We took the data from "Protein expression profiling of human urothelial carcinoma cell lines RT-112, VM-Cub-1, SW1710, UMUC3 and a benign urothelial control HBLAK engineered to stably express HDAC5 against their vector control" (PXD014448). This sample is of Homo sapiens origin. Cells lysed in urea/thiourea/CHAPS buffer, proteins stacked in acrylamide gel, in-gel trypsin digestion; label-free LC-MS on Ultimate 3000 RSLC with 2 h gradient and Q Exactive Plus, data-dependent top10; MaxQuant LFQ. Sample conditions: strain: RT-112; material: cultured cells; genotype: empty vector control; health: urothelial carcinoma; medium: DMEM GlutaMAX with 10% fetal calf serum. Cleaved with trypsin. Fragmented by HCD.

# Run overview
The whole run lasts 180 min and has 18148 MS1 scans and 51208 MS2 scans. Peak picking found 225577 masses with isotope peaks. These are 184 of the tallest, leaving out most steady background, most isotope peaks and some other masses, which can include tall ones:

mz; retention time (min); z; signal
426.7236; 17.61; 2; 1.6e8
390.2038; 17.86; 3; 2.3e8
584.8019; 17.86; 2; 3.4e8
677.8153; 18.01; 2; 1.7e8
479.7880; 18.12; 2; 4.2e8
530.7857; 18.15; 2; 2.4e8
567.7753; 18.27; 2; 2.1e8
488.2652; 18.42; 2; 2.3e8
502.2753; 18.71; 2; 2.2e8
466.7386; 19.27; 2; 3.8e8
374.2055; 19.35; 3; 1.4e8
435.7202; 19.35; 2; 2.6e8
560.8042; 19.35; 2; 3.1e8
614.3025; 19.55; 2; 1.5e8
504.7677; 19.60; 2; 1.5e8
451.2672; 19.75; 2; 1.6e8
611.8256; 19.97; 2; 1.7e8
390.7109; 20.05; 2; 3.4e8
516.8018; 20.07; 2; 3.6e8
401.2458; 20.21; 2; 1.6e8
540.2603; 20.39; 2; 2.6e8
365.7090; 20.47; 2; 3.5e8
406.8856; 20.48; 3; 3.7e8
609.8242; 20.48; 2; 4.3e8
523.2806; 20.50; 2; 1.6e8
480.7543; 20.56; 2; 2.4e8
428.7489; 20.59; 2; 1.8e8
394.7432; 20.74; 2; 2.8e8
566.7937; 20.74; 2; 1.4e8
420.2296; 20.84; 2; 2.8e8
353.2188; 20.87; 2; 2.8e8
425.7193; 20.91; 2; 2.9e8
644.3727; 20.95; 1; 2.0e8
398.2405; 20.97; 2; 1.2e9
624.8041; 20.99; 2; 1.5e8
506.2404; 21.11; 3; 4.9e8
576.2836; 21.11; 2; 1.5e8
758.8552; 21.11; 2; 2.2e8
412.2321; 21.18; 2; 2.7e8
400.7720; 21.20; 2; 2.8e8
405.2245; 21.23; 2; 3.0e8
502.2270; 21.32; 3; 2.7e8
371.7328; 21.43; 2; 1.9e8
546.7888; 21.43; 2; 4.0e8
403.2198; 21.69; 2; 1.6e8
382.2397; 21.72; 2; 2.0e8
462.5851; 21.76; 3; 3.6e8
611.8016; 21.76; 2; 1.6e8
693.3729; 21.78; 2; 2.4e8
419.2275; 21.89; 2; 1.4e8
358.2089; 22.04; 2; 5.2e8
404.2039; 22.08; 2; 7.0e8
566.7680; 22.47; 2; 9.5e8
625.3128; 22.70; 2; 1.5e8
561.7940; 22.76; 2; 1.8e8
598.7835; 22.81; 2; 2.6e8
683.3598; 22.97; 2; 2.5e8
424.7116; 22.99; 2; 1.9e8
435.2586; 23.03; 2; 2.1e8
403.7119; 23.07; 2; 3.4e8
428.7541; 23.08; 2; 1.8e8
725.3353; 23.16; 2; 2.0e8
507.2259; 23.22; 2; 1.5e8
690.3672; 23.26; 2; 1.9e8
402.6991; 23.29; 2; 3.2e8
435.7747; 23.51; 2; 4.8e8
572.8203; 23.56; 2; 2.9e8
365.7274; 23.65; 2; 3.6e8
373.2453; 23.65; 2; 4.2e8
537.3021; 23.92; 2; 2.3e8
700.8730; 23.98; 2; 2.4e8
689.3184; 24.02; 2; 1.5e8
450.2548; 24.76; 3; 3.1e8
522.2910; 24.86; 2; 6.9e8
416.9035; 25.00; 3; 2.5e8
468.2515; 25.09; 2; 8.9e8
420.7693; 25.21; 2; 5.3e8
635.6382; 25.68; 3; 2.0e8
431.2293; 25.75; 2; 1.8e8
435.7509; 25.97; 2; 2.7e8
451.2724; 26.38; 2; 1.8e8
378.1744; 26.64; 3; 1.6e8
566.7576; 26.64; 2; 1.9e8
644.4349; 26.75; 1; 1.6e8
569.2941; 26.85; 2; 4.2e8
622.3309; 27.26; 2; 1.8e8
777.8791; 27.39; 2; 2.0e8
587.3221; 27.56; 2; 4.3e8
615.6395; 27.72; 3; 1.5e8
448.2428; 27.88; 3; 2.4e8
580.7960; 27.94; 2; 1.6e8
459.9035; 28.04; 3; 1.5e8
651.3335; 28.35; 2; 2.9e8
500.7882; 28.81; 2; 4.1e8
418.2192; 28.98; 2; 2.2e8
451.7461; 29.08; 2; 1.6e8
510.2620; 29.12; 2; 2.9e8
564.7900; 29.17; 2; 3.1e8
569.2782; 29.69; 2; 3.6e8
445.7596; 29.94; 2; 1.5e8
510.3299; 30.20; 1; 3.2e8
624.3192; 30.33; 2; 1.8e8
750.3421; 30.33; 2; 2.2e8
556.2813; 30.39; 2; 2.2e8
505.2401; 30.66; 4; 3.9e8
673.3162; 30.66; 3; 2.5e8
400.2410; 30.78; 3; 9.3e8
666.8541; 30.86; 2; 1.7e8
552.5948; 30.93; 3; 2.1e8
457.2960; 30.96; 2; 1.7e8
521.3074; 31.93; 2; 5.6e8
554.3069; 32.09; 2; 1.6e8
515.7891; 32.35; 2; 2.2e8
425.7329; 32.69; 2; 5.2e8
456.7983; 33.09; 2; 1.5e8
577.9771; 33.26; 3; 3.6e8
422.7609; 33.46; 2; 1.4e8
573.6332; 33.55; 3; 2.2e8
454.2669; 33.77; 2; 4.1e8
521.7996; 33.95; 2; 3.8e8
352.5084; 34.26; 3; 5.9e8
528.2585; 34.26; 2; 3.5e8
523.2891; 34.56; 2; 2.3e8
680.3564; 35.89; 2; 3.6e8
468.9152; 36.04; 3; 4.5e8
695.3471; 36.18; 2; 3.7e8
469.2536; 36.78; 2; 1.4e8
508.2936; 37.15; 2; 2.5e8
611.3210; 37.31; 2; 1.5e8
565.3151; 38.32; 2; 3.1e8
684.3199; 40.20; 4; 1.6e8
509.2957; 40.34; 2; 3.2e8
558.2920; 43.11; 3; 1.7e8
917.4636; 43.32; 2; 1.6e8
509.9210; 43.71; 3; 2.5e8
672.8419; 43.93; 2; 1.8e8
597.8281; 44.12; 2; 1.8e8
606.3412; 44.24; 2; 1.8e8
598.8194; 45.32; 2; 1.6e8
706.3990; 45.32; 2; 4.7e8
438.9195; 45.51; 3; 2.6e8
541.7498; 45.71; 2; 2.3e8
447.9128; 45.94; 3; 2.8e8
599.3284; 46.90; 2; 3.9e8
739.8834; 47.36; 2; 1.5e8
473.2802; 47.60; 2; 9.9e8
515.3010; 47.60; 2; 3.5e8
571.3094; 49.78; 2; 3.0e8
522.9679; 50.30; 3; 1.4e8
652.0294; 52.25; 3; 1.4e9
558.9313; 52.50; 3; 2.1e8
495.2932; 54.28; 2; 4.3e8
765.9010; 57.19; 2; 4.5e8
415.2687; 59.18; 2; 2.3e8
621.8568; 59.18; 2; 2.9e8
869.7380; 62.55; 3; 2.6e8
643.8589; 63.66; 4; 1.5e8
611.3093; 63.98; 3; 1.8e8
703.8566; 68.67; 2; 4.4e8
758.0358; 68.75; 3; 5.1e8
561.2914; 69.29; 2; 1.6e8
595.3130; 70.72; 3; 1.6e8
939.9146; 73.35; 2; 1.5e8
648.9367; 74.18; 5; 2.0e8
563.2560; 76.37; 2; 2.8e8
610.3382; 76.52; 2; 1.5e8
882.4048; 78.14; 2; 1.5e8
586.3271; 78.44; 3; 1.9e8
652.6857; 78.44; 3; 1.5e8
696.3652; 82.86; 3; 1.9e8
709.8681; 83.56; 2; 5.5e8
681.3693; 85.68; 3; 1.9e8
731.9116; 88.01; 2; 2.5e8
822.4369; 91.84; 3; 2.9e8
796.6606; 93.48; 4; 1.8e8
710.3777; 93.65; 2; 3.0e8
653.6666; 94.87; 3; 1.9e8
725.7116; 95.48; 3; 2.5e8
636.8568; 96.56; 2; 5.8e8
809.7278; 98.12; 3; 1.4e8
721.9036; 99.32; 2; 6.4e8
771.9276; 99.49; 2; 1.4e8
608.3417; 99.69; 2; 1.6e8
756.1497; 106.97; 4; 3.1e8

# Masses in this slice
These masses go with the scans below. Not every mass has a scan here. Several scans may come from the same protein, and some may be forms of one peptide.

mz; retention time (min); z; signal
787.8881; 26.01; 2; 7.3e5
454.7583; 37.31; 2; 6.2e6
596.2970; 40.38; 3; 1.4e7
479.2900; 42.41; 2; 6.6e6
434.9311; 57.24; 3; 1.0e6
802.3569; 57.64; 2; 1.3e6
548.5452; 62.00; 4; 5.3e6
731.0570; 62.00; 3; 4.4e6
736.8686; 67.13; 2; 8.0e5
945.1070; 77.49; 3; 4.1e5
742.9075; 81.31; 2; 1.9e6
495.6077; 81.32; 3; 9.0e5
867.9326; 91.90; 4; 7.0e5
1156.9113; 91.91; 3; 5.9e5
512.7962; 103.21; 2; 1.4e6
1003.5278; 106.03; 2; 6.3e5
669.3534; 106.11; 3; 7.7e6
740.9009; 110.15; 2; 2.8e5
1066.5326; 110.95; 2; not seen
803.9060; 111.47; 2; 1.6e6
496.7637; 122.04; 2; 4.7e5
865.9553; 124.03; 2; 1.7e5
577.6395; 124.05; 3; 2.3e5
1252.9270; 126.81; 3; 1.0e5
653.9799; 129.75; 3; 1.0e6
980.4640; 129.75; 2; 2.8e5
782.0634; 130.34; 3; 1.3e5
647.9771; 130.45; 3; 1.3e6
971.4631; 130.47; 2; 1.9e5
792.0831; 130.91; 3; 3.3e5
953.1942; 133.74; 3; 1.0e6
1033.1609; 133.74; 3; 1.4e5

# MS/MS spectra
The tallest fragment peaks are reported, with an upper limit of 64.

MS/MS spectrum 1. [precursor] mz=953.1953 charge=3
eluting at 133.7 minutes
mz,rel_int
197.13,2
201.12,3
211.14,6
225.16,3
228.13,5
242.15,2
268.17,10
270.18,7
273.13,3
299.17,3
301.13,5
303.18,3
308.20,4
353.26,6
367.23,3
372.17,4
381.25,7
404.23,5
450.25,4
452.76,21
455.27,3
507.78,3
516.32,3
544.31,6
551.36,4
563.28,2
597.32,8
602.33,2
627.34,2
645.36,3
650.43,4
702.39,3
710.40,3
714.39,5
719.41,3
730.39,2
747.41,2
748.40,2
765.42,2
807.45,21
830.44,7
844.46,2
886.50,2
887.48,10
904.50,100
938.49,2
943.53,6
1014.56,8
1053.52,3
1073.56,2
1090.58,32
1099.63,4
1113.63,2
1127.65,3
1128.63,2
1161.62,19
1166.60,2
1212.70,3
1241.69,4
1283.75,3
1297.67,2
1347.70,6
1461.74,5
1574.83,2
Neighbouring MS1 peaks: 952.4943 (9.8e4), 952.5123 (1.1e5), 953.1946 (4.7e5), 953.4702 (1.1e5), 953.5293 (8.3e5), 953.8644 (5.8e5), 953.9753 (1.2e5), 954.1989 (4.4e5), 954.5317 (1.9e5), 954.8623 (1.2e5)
Match: AVVPLGLYTGQLALNWAWPPIFFGAR (prob. 0.99)
Source protein: Translocator protein (TSPO, P30536)
Explained peaks: int VP = 197.13, int PL = 211.14, int LN = 228.13, int QL = 242.15, int PLG = 268.17, b3 = 270.18, int NW-CO = 273.13, int GQL = 299.17, int NW = 301.13, y3 = 303.18, int PPI = 308.20, b4 = 367.23, int NWA = 372.17, int PLGL = 381.25, y7²⁺ = 404.23, y4 = 450.25, y8²⁺ = 452.76, int PPIF = 455.27, int PLGLY = 544.31, y5 = 597.32, int PPIFF = 602.33, int PLGLYT = 645.36, b7 = 650.43, y6 = 710.40, y7 = 807.45, y8-NH3 = 887.48, y8 = 904.50, y9-NH3 = 1073.56, y9 = 1090.58, b11 = 1099.63, y10 = 1161.62, b12 = 1212.70, b13 = 1283.75, y11 = 1347.70, y12 = 1461.74, y13 = 1574.83

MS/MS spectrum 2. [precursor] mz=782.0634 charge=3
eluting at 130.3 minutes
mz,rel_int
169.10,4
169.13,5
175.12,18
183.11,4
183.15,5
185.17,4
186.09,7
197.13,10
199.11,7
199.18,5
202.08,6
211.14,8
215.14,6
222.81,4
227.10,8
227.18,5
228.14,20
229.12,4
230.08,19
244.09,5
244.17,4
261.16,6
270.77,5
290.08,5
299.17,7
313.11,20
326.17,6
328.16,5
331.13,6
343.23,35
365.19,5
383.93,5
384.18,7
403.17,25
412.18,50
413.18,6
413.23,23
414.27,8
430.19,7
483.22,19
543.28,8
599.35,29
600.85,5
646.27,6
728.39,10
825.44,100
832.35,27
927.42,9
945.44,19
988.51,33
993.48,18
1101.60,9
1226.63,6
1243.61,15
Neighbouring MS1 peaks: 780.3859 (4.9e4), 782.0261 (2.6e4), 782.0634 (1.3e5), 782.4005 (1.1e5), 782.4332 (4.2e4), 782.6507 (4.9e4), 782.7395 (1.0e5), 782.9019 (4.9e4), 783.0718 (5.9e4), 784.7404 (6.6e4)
Match: [Carbamidomethyl]-DGTVLC[Carbamidomethyl]ELINALYPEGQAPVK (prob. 0.75)
Source protein: Transgelin-2 (TAGLN2, P37802), if the peptide is right
Explained peaks: int AP = 169.10, int PV-CO = 169.13, int NA = 186.09, int PV = 197.13, int PE-CO = 199.11, int LI-CO = 199.18, a2 = 202.08, int PE = 227.10, int LI = 227.18, int IN = 228.14, b2 = 230.08, int C[Carbamidomethyl]E = 290.08, int INA = 299.17, b3-H2O = 313.11, b3 = 331.13, y3 = 343.23, int LC[Carbamidomethyl]E = 403.17, b4-H2O = 412.18, y8²⁺ = 413.23, y4 = 414.27, b4 = 430.19, int PEGQA = 483.22, b5 = 543.28, y6 = 599.35, y7 = 728.39, y8 = 825.44, b7 = 832.35, b8-H2O = 927.42, b8 = 945.44, y9 = 988.51, y10 = 1101.60, b11 = 1243.61

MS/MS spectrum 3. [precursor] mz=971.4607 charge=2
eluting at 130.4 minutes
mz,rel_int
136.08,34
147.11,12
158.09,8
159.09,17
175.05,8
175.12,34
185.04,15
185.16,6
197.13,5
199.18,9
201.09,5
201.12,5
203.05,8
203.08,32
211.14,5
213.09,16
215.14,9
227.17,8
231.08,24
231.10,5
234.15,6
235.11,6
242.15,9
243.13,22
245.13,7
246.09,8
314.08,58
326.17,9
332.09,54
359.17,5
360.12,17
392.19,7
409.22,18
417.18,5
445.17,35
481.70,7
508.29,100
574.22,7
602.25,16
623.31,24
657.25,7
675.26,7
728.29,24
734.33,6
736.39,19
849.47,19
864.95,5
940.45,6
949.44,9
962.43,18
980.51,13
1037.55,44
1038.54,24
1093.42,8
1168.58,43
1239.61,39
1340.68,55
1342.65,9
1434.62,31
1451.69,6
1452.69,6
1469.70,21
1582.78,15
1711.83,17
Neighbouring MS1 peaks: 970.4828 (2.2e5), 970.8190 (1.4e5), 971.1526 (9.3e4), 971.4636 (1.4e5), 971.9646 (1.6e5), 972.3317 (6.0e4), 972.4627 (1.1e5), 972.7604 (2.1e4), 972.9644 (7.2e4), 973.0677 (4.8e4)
Match: M[Oxidation]T[Dehydrated]ELETAMGMIIDVFSR (prob. 0.85); or M[Oxidation]TE[Dehydrated]LETAMGMIIDVFSR (prob. 0.05)
Same sequence; the site is what is uncertain.
Source protein: Protein S100-P (S100P, P25815)
Explained peaks (first sequence): y1-NH3 = 158.09, y1 = 175.12, int II-CO = 199.18, a2 = 203.08, int T[Dehydrated]E = 213.09, int EL-CO = 215.14, int II = 227.17, b2 = 231.08, int ET = 231.10, int FS = 235.11, int EL = 243.13, y2-NH3 = 245.13, int T[Dehydrated]EL = 326.17, b3 = 360.12, y3-NH3 = 392.19, y3 = 409.22, y4 = 508.29, b5 = 602.25, y5 = 623.31, y6 = 736.39, y7 = 849.47, parent-H2O²⁺ = 962.43, y8 = 980.51, y9 = 1037.55, b10 = 1093.42, y10 = 1168.58, y11 = 1239.61, y12 = 1340.68, b13 = 1434.62, y13-H2O = 1451.69, y13-NH3 = 1452.69, y13 = 1469.70, y14 = 1582.78, y15 = 1711.83

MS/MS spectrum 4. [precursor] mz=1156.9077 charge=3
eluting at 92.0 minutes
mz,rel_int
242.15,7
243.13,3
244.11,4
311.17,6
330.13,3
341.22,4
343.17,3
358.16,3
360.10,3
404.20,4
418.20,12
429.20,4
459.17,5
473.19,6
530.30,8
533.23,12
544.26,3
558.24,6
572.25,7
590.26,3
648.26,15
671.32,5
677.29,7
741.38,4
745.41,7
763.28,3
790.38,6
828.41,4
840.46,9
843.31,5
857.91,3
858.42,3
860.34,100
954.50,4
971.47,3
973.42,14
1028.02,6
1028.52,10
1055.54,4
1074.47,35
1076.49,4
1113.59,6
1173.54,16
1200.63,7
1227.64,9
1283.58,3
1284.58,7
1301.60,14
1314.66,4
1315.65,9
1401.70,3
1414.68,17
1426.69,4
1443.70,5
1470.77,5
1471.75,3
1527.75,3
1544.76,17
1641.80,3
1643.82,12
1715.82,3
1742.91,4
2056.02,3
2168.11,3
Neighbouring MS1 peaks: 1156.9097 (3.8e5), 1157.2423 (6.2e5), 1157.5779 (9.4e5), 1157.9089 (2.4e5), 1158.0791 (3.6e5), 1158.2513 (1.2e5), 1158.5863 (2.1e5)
Match: KINSSPNVNTTASGVEDLNIIQVTIPDDDNER (prob. 0.99)
Source protein: General transcription factor II-I (GTF2I, P78347)
Explained peaks: int IQ = 242.15, int PNV = 311.17, int LNI = 341.22, int EDL = 358.16, y3 = 418.20, b5 = 530.30, y4 = 533.23, y5 = 648.26, b7 = 741.38, y6 = 763.28, b8 = 840.46, y7-NH3 = 843.31, b17²⁺ = 857.91, y7 = 860.34, b9 = 954.50, b19²⁺ = 971.47, y8 = 973.42, b20²⁺ = 1028.02, b20²⁺ 13C = 1028.52, b10 = 1055.54, y9 = 1074.47, y10 = 1173.54, b12 = 1227.64, y11-H2O = 1283.58, y11-NH3 = 1284.58, y11 = 1301.60, b13 = 1314.66, y12 = 1414.68, b15 = 1470.77, y13 = 1527.75, y14 = 1641.80, b21 = 2168.11

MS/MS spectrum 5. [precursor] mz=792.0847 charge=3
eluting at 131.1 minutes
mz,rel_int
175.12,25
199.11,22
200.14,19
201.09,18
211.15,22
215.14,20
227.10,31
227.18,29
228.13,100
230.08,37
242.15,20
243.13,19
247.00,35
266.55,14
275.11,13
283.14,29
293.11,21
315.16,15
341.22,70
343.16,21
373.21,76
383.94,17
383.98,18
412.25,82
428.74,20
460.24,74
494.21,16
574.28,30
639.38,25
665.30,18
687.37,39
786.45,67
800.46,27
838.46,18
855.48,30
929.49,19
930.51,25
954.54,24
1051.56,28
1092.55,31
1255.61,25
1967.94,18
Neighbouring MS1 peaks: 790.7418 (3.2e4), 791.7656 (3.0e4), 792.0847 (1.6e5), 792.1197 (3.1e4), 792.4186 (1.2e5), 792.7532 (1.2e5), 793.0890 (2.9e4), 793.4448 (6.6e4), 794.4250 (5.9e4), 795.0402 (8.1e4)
Match: [Carbamidomethyl]-LGLALNFSVFYYEILNSPEK (prob. 0.75)
Source protein: 14-3-3 protein beta/alpha (YWHAB, P31946) (or a close relative), if the peptide is right
Explained peaks: int PE-CO = 199.11, a2 = 200.14, int EI-CO = 215.14, int PE = 227.10, int IL = 227.18, b2 = 228.13, int GLA = 242.15, int EI = 243.13, int YE = 293.11, b3 = 341.22, y3 = 373.21, b4 = 412.25, y4 = 460.24, y5 = 574.28, b6 = 639.38, y6 = 687.37, b7 = 786.45, y7 = 800.46, b8-H2O = 855.48, y8 = 929.49, b9-H2O = 954.54, y9 = 1092.55, y10 = 1255.61

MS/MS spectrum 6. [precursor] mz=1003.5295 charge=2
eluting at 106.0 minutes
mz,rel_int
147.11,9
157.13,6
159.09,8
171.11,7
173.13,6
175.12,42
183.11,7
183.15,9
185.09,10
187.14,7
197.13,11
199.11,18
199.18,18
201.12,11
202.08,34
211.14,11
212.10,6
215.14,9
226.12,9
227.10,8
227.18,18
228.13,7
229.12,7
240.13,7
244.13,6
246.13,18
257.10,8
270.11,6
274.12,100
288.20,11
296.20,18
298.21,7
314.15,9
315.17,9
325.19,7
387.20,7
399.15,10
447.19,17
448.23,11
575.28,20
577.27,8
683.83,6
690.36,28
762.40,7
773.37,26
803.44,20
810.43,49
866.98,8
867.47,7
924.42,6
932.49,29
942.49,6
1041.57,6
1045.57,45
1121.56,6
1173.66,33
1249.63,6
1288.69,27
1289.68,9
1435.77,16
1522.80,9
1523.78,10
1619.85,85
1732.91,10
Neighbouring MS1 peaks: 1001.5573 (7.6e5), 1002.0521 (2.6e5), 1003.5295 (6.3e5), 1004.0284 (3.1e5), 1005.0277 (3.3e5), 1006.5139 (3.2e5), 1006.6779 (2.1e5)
Match: LC[Carbamidomethyl]LPSFDKLELLEC[Carbamidomethyl]IR (prob. 0.99)
Source protein: Branched-chain-amino-acid aminotransferase, mitochondrial (BCAT2, O15382)
Explained peaks: y1 = 175.12, int LP-CO = 183.15, int PS = 185.09, int LL-CO = 199.18, int LP = 211.14, int LL = 227.18, int DK = 244.13, a2 = 246.13, b2 = 274.12, y2 = 288.20, b3 = 387.20, int PSFD = 447.19, y3 = 448.23, int PSFDK = 575.28, y4 = 577.27, y5 = 690.36, y6 = 803.44, y13²⁺ = 810.43, y14²⁺ = 866.98, y7 = 932.49, y8 = 1045.57, y9 = 1173.66, y10 = 1288.69, y11 = 1435.77, y12 = 1522.80, y13 = 1619.85, y14 = 1732.91

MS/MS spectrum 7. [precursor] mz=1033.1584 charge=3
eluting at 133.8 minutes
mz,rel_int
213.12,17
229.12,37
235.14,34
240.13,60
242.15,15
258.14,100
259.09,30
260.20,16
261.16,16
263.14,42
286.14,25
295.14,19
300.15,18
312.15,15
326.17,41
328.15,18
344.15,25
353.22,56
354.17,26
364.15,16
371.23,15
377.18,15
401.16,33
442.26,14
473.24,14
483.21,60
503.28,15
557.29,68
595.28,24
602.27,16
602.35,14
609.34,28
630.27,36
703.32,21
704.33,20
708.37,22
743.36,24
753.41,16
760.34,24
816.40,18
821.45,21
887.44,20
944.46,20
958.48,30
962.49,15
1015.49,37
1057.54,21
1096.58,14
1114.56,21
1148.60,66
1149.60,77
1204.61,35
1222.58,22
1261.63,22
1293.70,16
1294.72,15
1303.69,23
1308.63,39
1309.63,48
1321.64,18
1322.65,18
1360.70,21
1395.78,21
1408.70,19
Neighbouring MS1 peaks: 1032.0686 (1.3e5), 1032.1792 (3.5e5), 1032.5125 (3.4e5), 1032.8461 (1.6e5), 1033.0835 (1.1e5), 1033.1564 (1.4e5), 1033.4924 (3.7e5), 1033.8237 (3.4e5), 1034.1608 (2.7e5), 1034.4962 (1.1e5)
Match: none found

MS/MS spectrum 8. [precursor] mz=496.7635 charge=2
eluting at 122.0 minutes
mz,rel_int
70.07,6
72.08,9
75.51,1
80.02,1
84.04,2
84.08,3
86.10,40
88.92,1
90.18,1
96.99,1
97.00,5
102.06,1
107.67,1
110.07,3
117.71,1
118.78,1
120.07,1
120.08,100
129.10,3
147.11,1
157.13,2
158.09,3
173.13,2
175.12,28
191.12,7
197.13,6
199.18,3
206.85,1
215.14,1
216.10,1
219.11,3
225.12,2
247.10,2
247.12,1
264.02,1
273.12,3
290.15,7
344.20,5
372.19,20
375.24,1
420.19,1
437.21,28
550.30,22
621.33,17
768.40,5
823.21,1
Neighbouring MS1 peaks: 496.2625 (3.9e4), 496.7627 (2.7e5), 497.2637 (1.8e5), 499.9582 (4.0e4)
Match: [Gln->pyro-Glu]-QLFALFDR (prob. 0.99)
Source protein: Lysophosphatidylcholine acyltransferase 2 (LPCAT2, Q7L5N7)
Explained peaks: a1 = 84.04, immonium L/I = 86.10, immonium F = 120.08, y1-NH3 = 158.09, y1 = 175.12, int FA-CO = 191.12, a2 = 197.13, int FA = 219.11, b2 = 225.12, y2-NH3 = 273.12, y2 = 290.15, a3 = 344.20, b3 = 372.19, y3-NH3 = 420.19, y3 = 437.21, y4 = 550.30, y5 = 621.33, y6 = 768.40

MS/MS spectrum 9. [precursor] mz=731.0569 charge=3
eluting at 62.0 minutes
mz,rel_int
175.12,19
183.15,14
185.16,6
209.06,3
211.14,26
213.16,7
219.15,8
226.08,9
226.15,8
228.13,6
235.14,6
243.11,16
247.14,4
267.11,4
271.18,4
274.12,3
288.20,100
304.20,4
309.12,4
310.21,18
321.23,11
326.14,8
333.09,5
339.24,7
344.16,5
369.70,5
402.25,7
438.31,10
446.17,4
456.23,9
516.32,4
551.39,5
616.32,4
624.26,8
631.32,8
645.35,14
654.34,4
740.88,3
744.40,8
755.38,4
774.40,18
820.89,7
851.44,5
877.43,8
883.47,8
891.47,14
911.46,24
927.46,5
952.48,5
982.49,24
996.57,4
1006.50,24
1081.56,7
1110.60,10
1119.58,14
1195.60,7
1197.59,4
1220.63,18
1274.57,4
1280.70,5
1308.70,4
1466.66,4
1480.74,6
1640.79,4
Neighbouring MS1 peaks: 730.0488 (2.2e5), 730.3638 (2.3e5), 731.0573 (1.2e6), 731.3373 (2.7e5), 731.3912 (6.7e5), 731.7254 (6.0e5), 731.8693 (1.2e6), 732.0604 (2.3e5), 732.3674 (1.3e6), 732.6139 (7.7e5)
Match: KPLVLC[Carbamidomethyl]GDLNVAHEEIDLR (prob. 0.99)
Source protein: DNA repair nuclease/redox regulator APEX1 (APEX1, P27695)
Explained peaks: y1 = 175.12, int LV-CO = 185.16, b4-NH3²⁺ = 211.14, int LV = 213.16, b2 = 226.15, int LN = 228.13, int HE = 267.11, y2-NH3 = 271.18, int LC[Carbamidomethyl] = 274.12, y2 = 288.20, int PLV = 310.21, b3-H2O = 321.23, int C[Carbamidomethyl]GD = 333.09, b3 = 339.24, b4 = 438.31, int LC[Carbamidomethyl]GD = 446.17, y7²⁺ = 456.23, y4 = 516.32, b5 = 551.39, y5 = 645.35, y13²⁺ = 740.88, y6 = 774.40, y14²⁺ = 820.89, y15²⁺ = 877.43, b8 = 883.47, y7 = 911.46, b17²⁺ = 952.48, y8 = 982.49, y9 = 1081.56, b10 = 1110.60, y10 = 1195.60, b12 = 1280.70, y11 = 1308.70, y13 = 1480.74, y14 = 1640.79

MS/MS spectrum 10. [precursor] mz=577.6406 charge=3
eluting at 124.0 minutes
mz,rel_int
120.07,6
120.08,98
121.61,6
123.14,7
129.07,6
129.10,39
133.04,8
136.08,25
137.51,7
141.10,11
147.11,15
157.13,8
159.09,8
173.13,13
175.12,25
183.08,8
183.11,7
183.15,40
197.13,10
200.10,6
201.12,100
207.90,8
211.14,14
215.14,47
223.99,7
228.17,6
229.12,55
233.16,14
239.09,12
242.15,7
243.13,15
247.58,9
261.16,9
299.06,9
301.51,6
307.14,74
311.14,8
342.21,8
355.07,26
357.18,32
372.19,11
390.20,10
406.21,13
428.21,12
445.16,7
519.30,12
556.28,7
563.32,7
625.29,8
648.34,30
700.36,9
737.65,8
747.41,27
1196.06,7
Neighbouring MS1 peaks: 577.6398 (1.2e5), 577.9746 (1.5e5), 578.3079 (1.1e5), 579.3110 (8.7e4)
Match: DIQAQIDSIVELVC[Carbamidomethyl]K (prob. 0.99)
Source protein: F-box only protein 21 (FBXO21, O94952)
Explained peaks: y1-H2O = 129.10, immonium C(cam) = 133.04, y1 = 147.11, a2 = 201.12, b2 = 229.12, y2 = 307.14, b3 = 357.18, y3 = 406.21, b4 = 428.21, y4 = 519.30, b5 = 556.28, y5 = 648.34, y6 = 747.41

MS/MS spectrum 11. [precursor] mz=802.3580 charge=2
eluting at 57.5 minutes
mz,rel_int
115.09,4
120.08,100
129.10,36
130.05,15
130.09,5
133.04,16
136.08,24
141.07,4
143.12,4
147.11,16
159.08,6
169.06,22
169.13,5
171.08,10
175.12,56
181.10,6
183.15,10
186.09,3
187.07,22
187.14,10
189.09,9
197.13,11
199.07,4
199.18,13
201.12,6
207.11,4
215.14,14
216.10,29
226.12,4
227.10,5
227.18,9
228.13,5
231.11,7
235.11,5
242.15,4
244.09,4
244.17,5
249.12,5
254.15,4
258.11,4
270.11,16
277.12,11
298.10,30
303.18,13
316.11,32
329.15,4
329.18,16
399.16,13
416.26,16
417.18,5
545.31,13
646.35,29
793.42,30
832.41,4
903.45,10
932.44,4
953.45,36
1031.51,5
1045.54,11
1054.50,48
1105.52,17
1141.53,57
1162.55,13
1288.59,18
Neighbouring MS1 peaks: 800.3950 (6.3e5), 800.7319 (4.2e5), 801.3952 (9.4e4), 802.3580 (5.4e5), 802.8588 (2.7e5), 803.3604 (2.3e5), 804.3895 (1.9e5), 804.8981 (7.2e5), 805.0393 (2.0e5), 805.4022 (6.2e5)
Match: EGEFSTC[Carbamidomethyl]FTELQR (prob. 0.99)
Source protein: 2'-5'-oligoadenylate synthase 1 (OAS1, P00973)
Explained peaks: immonium F = 120.08, immonium C(cam) = 133.04, a2 = 159.08, b2-H2O = 169.06, int ST-H2O = 171.08, y1 = 175.12, b2 = 187.07, int ST = 189.09, int FS-CO = 207.11, int FT-H2O = 231.11, int FS = 235.11, int LQ = 242.15, int FT = 249.12, int EF = 277.12, b3-H2O = 298.10, y2 = 303.18, b3 = 316.11, y3 = 416.26, y4 = 545.31, y5 = 646.35, y6 = 793.42, y7 = 953.45, y8 = 1054.50, y9 = 1141.53, y10 = 1288.59

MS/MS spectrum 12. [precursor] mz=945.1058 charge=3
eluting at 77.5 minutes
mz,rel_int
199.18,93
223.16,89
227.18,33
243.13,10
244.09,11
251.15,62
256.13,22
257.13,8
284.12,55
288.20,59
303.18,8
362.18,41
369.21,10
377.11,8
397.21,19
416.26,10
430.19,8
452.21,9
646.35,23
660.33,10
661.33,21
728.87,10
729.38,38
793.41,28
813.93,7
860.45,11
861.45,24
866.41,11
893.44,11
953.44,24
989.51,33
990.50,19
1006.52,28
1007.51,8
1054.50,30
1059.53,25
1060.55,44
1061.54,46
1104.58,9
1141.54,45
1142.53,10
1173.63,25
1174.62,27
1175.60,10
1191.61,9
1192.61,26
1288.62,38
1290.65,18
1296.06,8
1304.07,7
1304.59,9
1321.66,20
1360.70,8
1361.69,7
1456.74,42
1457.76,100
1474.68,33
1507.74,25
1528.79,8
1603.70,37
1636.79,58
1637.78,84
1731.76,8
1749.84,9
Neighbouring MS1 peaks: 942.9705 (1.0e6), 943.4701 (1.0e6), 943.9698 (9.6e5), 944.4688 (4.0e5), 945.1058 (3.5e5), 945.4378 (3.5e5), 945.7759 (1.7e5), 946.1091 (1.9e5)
Relative to scan 11, the neutral mass is about 1229.59 Da heavier. Shared peaks include scan 11's y2, y3, y5, y6, y7, y8 and y9.
Match: LIEEC[Carbamidomethyl]TDLQKEGEFSTC[Carbamidomethyl]FTELQR (prob. 0.99)
Source protein: 2'-5'-oligoadenylate synthase 1 (OAS1, P00973)
Explained peaks: a2 = 199.18, b2 = 227.18, y2 = 303.18, int C[Carbamidomethyl]TD = 377.11, y6²⁺ = 397.21, y3 = 416.26, y5 = 646.35, y6 = 793.41, y14²⁺ = 866.41, y7 = 953.44, y8 = 1054.50, y9 = 1141.54, y10 = 1288.62, y21²⁺ = 1304.07, y12 = 1474.68, y13 = 1603.70

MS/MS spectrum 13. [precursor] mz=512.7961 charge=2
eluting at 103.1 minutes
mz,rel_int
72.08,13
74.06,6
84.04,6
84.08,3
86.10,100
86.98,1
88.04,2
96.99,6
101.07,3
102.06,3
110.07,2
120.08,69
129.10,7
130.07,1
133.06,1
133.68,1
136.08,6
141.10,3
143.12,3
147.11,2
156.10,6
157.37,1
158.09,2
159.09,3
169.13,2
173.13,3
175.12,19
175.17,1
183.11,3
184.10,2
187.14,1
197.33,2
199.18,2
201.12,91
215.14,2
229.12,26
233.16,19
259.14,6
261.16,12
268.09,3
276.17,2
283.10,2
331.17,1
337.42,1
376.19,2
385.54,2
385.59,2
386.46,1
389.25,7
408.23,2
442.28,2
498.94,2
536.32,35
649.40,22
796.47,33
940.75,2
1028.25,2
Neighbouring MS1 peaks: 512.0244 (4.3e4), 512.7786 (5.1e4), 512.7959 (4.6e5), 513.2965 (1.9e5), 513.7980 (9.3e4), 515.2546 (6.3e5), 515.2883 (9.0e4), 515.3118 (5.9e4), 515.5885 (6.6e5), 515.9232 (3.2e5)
Match: DIFLFITR (prob. 0.99)
Source protein: Sister chromatid cohesion protein PDS5 homolog A (PDS5A, Q29RF7)
Explained peaks: immonium T = 74.06, immonium L/I = 86.10, a1 = 88.04, immonium F = 120.08, y1-NH3 = 158.09, y1 = 175.12, int IT-CO = 187.14, a2 = 201.12, int IT = 215.14, b2 = 229.12, int IF-CO = 233.16, y2-NH3 = 259.14, int IF = 261.16, y2 = 276.17, b3 = 376.19, y3 = 389.25, int FLF = 408.23, y4 = 536.32, y5 = 649.40, y6 = 796.47

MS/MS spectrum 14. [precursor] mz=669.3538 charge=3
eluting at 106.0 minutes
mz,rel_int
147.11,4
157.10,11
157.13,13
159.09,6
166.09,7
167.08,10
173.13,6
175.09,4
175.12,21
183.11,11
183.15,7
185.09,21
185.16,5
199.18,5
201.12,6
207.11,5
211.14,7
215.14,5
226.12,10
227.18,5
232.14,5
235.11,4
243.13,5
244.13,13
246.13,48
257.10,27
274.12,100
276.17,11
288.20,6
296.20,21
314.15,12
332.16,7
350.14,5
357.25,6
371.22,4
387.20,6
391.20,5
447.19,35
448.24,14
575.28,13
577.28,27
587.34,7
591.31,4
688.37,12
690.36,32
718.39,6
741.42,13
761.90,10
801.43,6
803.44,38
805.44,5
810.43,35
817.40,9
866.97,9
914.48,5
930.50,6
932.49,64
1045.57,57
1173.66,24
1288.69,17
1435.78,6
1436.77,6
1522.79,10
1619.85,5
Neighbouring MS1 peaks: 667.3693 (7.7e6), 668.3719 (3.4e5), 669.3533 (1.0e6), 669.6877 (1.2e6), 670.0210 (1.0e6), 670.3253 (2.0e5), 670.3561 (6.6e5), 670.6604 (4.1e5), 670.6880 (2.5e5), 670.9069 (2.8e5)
The same neutral mass as scan 6, at another charge and at about the same time. Shared peaks include that scan's y7, y8, y9, y10, y12, y13, y13²⁺ and y14²⁺.
Match: LC[Carbamidomethyl]LPSFDKLELLEC[Carbamidomethyl]IR (prob. 0.99)
Source protein: Branched-chain-amino-acid aminotransferase, mitochondrial (BCAT2, O15382)
Explained peaks: int PS-CO = 157.10, int PS-H2O = 167.08, y1 = 175.12, int LP-CO = 183.15, int PS = 185.09, int LL-CO = 199.18, int SF-CO = 207.11, int LP = 211.14, int LE-CO = 215.14, int LL = 227.18, int SF = 235.11, int LE = 243.13, int DK = 244.13, a2 = 246.13, b2 = 274.12, y2 = 288.20, int PSF-H2O = 314.15, int PSF = 332.16, int SFD = 350.14, b3 = 387.20, int FDK = 391.20, int PSFD = 447.19, int PSFDK = 575.28, y4 = 577.28, y9²⁺ = 587.34, int PSFDKL = 688.37, y5 = 690.36, y11²⁺ = 718.39, y12²⁺ = 761.90, y13-H2O²⁺ = 801.43, y6 = 803.44, y13²⁺ = 810.43, y14²⁺ = 866.97, y7-H2O = 914.48, y7 = 932.49, y8 = 1045.57, y9 = 1173.66, y10 = 1288.69, y12 = 1522.79, y13 = 1619.85

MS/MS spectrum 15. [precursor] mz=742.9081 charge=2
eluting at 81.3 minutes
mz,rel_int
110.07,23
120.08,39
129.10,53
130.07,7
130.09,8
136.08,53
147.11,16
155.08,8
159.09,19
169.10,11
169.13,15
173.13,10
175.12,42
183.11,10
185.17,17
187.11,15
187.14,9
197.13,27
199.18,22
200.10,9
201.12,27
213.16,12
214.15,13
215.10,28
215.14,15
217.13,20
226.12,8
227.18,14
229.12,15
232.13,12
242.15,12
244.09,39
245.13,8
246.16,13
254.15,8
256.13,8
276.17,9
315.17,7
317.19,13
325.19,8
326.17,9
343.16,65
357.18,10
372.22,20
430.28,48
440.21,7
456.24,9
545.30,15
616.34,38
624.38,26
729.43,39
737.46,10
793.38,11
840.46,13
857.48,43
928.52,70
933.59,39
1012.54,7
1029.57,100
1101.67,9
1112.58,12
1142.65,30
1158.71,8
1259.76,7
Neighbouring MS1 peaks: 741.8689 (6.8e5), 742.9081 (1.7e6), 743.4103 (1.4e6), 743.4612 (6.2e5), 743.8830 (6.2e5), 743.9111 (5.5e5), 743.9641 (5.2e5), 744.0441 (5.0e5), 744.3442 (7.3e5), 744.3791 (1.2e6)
Match: VDQLTAQLADLAAR (prob. 0.99)
Source protein: Vinculin (VCL, P18206)
Explained peaks: y1 = 175.12, a2 = 187.11, int LT-CO = 187.14, int LT-H2O = 197.13, int AQ = 200.10, int DL-CO = 201.12, int QL-CO = 214.15, b2 = 215.10, int LT = 215.14, int DL = 229.12, int QL = 242.15, int DQ = 244.09, y2 = 246.16, a3 = 315.17, y3 = 317.19, b3 = 343.16, int DQL = 357.18, y4 = 430.28, b4 = 456.24, y5 = 545.30, y6 = 616.34, y7 = 729.43, y8-NH3 = 840.46, y8 = 857.48, y9 = 928.52, y10-NH3 = 1012.54, y10 = 1029.57, y11 = 1142.65

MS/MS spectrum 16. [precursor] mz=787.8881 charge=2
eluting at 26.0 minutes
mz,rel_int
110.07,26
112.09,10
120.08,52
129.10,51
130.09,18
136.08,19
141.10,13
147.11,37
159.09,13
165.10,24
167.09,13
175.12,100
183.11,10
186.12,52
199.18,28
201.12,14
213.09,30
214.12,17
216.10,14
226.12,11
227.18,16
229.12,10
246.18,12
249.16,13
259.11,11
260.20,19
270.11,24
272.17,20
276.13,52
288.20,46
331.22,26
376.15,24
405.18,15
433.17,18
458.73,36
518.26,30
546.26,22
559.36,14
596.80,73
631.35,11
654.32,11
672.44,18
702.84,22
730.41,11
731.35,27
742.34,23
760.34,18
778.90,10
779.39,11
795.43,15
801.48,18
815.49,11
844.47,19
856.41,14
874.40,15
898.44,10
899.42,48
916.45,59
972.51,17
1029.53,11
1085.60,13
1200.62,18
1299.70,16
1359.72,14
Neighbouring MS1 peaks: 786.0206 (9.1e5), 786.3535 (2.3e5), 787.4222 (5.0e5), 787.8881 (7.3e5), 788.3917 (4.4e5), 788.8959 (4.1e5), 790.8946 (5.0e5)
Match: IGPDYIPTEEERR (prob. 0.90)
Source protein: OCIA domain-containing protein 1 (OCIAD1, Q9NX40)
Explained peaks: immonium R-NH3 = 112.09, immonium Y = 136.08, y1 = 175.12, int GPD = 270.11, y2 = 331.22, int PDY = 376.15, y7²⁺ = 458.73, a5 = 518.26, b5 = 546.26, y9²⁺ = 596.80, y10²⁺ = 654.32, y11²⁺ = 702.84, y12²⁺ = 731.35, int PTEEER = 742.34, parent-H2O²⁺ = 778.90, parent-NH3²⁺ = 779.39, y7-H2O = 898.44, y7-NH3 = 899.42, y7 = 916.45, y8 = 1029.53

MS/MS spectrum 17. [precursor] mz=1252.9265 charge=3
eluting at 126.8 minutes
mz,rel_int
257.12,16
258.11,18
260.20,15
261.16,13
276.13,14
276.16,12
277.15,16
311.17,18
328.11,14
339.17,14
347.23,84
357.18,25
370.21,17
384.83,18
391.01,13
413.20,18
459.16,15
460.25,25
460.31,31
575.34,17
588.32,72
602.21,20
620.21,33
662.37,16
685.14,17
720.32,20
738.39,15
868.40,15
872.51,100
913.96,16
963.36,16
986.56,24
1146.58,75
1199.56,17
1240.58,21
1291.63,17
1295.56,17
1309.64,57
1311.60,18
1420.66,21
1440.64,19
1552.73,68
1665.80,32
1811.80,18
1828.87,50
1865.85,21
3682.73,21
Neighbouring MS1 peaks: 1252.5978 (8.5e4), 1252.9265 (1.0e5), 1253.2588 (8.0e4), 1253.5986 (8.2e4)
Match: AFLQQPDDYESYLEGAVYIDQYC[Carbamidomethyl]NPLSDISLK via the M+2 peak (prob. 0.90)
Source protein: F-box only protein 21 (FBXO21, O94952)
Explained peaks: int QQ = 257.12, int EGA = 258.11, y2 = 260.20, int FL = 261.16, int YL = 277.15, int PDD = 328.11, y3 = 347.23, int IDQ = 357.18, int LQQ = 370.21, b4 = 460.25, y4 = 460.31, y5 = 575.34, b5 = 588.32, y6 = 662.37, y8 = 872.51, y9 = 986.56, y10 = 1146.58, y11-H2O = 1291.63, y11 = 1309.64, y24²⁺ = 1420.66, y13 = 1552.73, y14 = 1665.80, y15 = 1828.87

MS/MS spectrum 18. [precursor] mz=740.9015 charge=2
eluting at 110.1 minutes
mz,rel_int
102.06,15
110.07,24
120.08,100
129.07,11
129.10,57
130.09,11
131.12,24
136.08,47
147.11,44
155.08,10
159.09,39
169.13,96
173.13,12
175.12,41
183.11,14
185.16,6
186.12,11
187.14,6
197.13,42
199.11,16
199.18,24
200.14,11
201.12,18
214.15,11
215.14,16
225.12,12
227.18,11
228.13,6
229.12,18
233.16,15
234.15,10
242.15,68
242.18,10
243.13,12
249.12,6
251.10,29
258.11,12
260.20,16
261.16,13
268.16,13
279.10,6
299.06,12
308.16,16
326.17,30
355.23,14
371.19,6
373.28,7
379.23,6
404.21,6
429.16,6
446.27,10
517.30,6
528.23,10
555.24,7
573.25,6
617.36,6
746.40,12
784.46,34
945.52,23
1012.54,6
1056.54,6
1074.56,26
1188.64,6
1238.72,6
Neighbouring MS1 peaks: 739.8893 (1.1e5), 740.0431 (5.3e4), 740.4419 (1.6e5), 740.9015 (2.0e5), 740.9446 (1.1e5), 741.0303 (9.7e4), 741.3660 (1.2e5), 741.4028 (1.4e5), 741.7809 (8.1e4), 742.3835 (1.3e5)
Match: [Gln->pyro-Glu]-QVPVESDLQEIIK (prob. 0.90)
Source protein: Serine/threonine-protein kinase 4 (STK4, Q13043) (or a close relative)
Explained peaks: immonium E = 102.06, y1-H2O = 129.10, y1-NH3 = 130.09, y1 = 147.11, a2 = 183.11, y2-H2O = 242.18, y2 = 260.20, b3 = 308.16, y3 = 373.28, y8 = 945.52, y9-H2O = 1056.54, y9 = 1074.56
Likely interfering peptide: IQLLDLPGIIEGAK (2+, m/z 740.44): b2 = 242.15, b3 = 355.23, y4 = 404.21, y5 = 517.30, y8 = 784.46

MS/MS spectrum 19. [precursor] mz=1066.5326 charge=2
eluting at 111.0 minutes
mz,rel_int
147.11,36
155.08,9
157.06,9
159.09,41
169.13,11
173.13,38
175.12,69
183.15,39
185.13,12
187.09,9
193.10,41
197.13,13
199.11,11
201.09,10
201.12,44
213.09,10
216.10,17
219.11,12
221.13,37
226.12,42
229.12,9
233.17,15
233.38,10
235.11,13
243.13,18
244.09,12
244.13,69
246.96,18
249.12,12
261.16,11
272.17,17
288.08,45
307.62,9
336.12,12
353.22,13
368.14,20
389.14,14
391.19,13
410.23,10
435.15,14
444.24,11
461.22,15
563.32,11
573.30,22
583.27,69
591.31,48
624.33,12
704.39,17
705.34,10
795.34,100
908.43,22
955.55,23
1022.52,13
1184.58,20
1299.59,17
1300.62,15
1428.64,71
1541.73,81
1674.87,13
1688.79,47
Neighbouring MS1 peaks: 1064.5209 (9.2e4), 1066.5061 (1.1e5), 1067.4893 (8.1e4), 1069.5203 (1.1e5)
Match: SLDKFIEDYLLPDTC[Carbamidomethyl]FR (prob. 0.90)
Source protein: 2'-5'-oligoadenylate synthase 1 (OAS1, P00973)
Explained peaks: a2 = 173.13, y1 = 175.12, b2 = 201.12, int PD = 213.09, int LD = 229.12, int FI-CO = 233.17, int IE = 243.13, int DK = 244.13, int FI = 261.16, int DKF = 391.19, b4 = 444.24, a5 = 563.32, b5-H2O = 573.30, y4 = 583.27, b5 = 591.31, b6 = 704.39, y6 = 795.34, y7 = 908.43, y9 = 1184.58, y10 = 1299.59, y11 = 1428.64, y12 = 1541.73, y13 = 1688.79

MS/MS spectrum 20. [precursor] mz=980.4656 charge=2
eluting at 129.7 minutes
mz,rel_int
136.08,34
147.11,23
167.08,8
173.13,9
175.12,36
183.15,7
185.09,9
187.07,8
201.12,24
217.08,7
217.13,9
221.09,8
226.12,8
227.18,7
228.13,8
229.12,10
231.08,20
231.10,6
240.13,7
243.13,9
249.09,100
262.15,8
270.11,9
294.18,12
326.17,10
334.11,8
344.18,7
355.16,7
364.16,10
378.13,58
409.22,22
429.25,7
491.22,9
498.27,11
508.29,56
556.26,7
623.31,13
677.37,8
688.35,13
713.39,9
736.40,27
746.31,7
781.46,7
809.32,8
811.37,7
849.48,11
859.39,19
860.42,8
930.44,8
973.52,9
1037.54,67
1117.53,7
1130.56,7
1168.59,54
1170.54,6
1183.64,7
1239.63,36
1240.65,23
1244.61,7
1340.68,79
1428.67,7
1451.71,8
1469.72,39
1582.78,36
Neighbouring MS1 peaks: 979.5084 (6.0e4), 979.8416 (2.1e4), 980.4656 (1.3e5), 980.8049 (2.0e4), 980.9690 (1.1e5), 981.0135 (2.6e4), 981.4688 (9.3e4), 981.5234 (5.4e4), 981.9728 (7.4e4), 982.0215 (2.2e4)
Relative to scan 3, the neutral mass is about 18.01 Da heavier. Shared peaks include that scan's y5, y6, y7, y9, y10, y11, y12 and y13. Shifted by that mass: scan 3's b2 to 249.09, b3 to 378.13.
Match: M[Oxidation]TELETAMGMIIDVFSR (prob. 0.99)
Source protein: Protein S100-P (S100P, P25815)
Explained peaks: y1 = 175.12, b2-CH4SO = 185.09, int ID-CO = 201.12, a2 = 221.09, int II = 227.18, int ID = 229.12, b2-H2O = 231.08, int TE = 231.10, int EL = 243.13, b2 = 249.09, y2 = 262.15, int TEL-H2O = 326.17, int TEL = 344.18, b3 = 378.13, y3 = 409.22, b4 = 491.22, y4 = 508.29, b5-CH4SO = 556.26, y5 = 623.31, y6 = 736.40, y7 = 849.48, b8-CH4SO = 859.39, y9 = 1037.54, y10 = 1168.59, y11 = 1239.63, y12 = 1340.68, y13-H2O = 1451.71, y13 = 1469.72

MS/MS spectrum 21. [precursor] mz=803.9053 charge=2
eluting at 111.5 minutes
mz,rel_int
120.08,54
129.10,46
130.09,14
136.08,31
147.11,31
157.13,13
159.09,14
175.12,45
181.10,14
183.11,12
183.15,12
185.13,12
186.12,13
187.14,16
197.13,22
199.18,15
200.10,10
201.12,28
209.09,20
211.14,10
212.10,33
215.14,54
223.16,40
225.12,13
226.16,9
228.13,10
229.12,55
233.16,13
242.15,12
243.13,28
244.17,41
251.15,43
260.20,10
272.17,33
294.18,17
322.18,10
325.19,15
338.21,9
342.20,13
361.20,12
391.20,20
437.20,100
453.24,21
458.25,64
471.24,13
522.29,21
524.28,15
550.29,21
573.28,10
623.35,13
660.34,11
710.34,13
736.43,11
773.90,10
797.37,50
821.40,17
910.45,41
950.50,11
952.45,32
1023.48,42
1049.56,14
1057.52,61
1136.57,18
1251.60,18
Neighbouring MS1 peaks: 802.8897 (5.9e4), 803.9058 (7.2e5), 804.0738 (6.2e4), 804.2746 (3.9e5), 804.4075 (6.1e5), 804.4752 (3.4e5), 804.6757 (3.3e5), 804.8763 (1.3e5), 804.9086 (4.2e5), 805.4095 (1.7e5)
Match: ELLDLAMQNAWFR (prob. 0.90)
Source protein: ATP-dependent RNA helicase DDX42 (DDX42, Q86XP3)
Explained peaks: immonium F = 120.08, immonium W = 159.09, y1 = 175.12, a2 = 215.14, b2-H2O = 225.12, b2 = 243.13, y2 = 322.18, b3-H2O = 338.21, int LLD = 342.20, b4-H2O = 453.24, b4 = 471.24, y6 = 821.40, y7 = 952.45, y8 = 1023.48, y9 = 1136.57, y10 = 1251.60

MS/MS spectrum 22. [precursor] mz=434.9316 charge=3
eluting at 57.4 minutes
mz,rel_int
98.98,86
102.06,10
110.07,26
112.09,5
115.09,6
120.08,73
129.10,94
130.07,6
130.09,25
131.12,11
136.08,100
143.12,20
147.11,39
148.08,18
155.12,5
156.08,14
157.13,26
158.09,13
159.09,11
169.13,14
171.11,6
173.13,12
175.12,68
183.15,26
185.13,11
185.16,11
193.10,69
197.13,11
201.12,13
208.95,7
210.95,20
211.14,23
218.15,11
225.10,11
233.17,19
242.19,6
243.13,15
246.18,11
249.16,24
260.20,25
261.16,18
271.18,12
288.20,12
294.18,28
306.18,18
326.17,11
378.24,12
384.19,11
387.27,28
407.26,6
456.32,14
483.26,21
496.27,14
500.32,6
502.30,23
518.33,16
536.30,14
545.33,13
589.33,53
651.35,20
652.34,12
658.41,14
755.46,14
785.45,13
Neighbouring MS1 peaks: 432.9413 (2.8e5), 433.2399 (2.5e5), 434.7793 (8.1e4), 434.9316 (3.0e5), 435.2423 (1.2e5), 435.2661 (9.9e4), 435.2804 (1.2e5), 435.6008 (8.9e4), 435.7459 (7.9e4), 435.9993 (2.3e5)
Match: YLKLPVSDVLR (prob. 0.99)
Source protein: Lysophosphatidylcholine acyltransferase 2 (LPCAT2, Q7L5N7)
Explained peaks: immonium R-NH3 = 112.09, immonium Y = 136.08, y1-NH3 = 158.09, y1 = 175.12, a2 = 249.16, y2-NH3 = 271.18, y2 = 288.20, y3 = 387.27, b4-H2O = 500.32, y4 = 502.30, b4 = 518.33, y5 = 589.33, y7 = 785.45

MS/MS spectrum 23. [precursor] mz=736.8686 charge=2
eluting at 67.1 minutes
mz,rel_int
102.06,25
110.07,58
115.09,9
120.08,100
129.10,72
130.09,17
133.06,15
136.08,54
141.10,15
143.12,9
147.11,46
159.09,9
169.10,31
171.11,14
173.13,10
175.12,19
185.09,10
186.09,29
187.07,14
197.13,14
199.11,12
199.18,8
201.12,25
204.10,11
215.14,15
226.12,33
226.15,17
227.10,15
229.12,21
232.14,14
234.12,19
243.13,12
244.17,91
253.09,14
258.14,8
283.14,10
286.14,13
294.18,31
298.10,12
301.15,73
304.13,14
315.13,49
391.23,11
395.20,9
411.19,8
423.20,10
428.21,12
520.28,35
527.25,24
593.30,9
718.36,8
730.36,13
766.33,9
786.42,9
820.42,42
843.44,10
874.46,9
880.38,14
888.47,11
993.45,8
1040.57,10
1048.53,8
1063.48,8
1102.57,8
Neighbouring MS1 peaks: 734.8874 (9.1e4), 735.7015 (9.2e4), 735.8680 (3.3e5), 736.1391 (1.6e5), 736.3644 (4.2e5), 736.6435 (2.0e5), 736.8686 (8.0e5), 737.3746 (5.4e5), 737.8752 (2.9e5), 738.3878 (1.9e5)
Match: ANELPQPPVPEPAN (prob. 0.99)
Source protein: General transcription factor II-I (GTF2I, P78347)
Explained peaks: immonium E = 102.06, y1 = 133.06, b2 = 186.09, y2-NH3 = 187.07, y2 = 204.10, y3-H2O = 283.14, int PPV = 294.18, b3-NH3 = 298.10, y3 = 301.15, b3 = 315.13, int PPVP = 391.23, b4-NH3 = 411.19, b4 = 428.21, int PPVPE = 520.28, y5 = 527.25, y8 = 820.42

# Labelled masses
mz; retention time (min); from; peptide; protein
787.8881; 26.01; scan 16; IGPDYIPTEEERR; OCIAD1
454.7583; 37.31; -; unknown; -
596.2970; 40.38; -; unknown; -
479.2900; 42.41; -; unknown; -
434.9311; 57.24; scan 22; YLKLPVSDVLR; LPCAT2
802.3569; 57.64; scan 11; EGEFSTC[Carbamidomethyl]FTELQR; OAS1
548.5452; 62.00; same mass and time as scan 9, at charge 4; KPLVLC[Carbamidomethyl]GDLNVAHEEIDLR; APEX1
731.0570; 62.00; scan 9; KPLVLC[Carbamidomethyl]GDLNVAHEEIDLR; APEX1
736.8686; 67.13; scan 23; ANELPQPPVPEPAN; GTF2I
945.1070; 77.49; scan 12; LIEEC[Carbamidomethyl]TDLQKEGEFSTC[Carbamidomethyl]FTELQR; OAS1
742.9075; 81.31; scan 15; VDQLTAQLADLAAR; VCL
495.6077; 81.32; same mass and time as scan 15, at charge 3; VDQLTAQLADLAAR; VCL
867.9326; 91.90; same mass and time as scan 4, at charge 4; KINSSPNVNTTASGVEDLNIIQVTIPDDDNER; GTF2I
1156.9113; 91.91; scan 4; KINSSPNVNTTASGVEDLNIIQVTIPDDDNER; GTF2I
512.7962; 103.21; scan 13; DIFLFITR; PDS5A
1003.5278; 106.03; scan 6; LC[Carbamidomethyl]LPSFDKLELLEC[Carbamidomethyl]IR; BCAT2
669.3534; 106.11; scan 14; LC[Carbamidomethyl]LPSFDKLELLEC[Carbamidomethyl]IR; BCAT2
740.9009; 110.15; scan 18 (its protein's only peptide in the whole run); [Gln->pyro-Glu]-QVPVESDLQEIIK; STK4 (or a close relative) (rests on one peptide)
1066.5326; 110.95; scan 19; SLDKFIEDYLLPDTC[Carbamidomethyl]FR; OAS1
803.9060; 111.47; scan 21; ELLDLAMQNAWFR; DDX42
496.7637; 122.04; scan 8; [Gln->pyro-Glu]-QLFALFDR; LPCAT2
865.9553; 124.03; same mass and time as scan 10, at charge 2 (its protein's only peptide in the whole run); DIQAQIDSIVELVC[Carbamidomethyl]K; FBXO21 (rests on one peptide)
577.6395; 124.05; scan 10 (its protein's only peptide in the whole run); DIQAQIDSIVELVC[Carbamidomethyl]K; FBXO21 (rests on one peptide)
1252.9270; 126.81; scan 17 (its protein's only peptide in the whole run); AFLQQPDDYESYLEGAVYIDQYC[Carbamidomethyl]NPLSDISLK via the M+2 peak; FBXO21 (rests on one peptide)
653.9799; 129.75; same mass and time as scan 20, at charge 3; M[Oxidation]TELETAMGMIIDVFSR; S100P
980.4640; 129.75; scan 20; M[Oxidation]TELETAMGMIIDVFSR; S100P
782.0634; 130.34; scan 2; [Carbamidomethyl]-DGTVLC[Carbamidomethyl]ELINALYPEGQAPVK (uncertain); TAGLN2, if the peptide is right
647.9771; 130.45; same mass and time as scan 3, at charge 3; M[Oxidation]T[Dehydrated]ELETAMGMIIDVFSR (site uncertain); S100P
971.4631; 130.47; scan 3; M[Oxidation]T[Dehydrated]ELETAMGMIIDVFSR (site uncertain); S100P
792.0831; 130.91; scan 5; [Carbamidomethyl]-LGLALNFSVFYYEILNSPEK (uncertain); YWHAB (or a close relative), if the peptide is right
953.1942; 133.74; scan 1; AVVPLGLYTGQLALNWAWPPIFFGAR; TSPO
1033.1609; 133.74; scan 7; unknown; -

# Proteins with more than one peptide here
- Scans 4 and 23: 2 peptides of General transcription factor II-I (GTF2I, P78347). These scans cover residues 327-340 and 827-858 of its 998 residues.
- Scans 8 and 22: 2 peptides of Lysophosphatidylcholine acyltransferase 2 (LPCAT2, Q7L5N7). These scans cover residues 387-405 of its 544 residues.
- Scans 10 and 17: 2 peptides of F-box only protein 21 (FBXO21, O94952). These scans cover residues 184-230 of its 628 residues.
- Scans 11, 12 and 19: 3 peptides of 2'-5'-oligoadenylate synthase 1 (OAS1, P00973). These scans cover residues 11-27 and 173-195 of its 400 residues.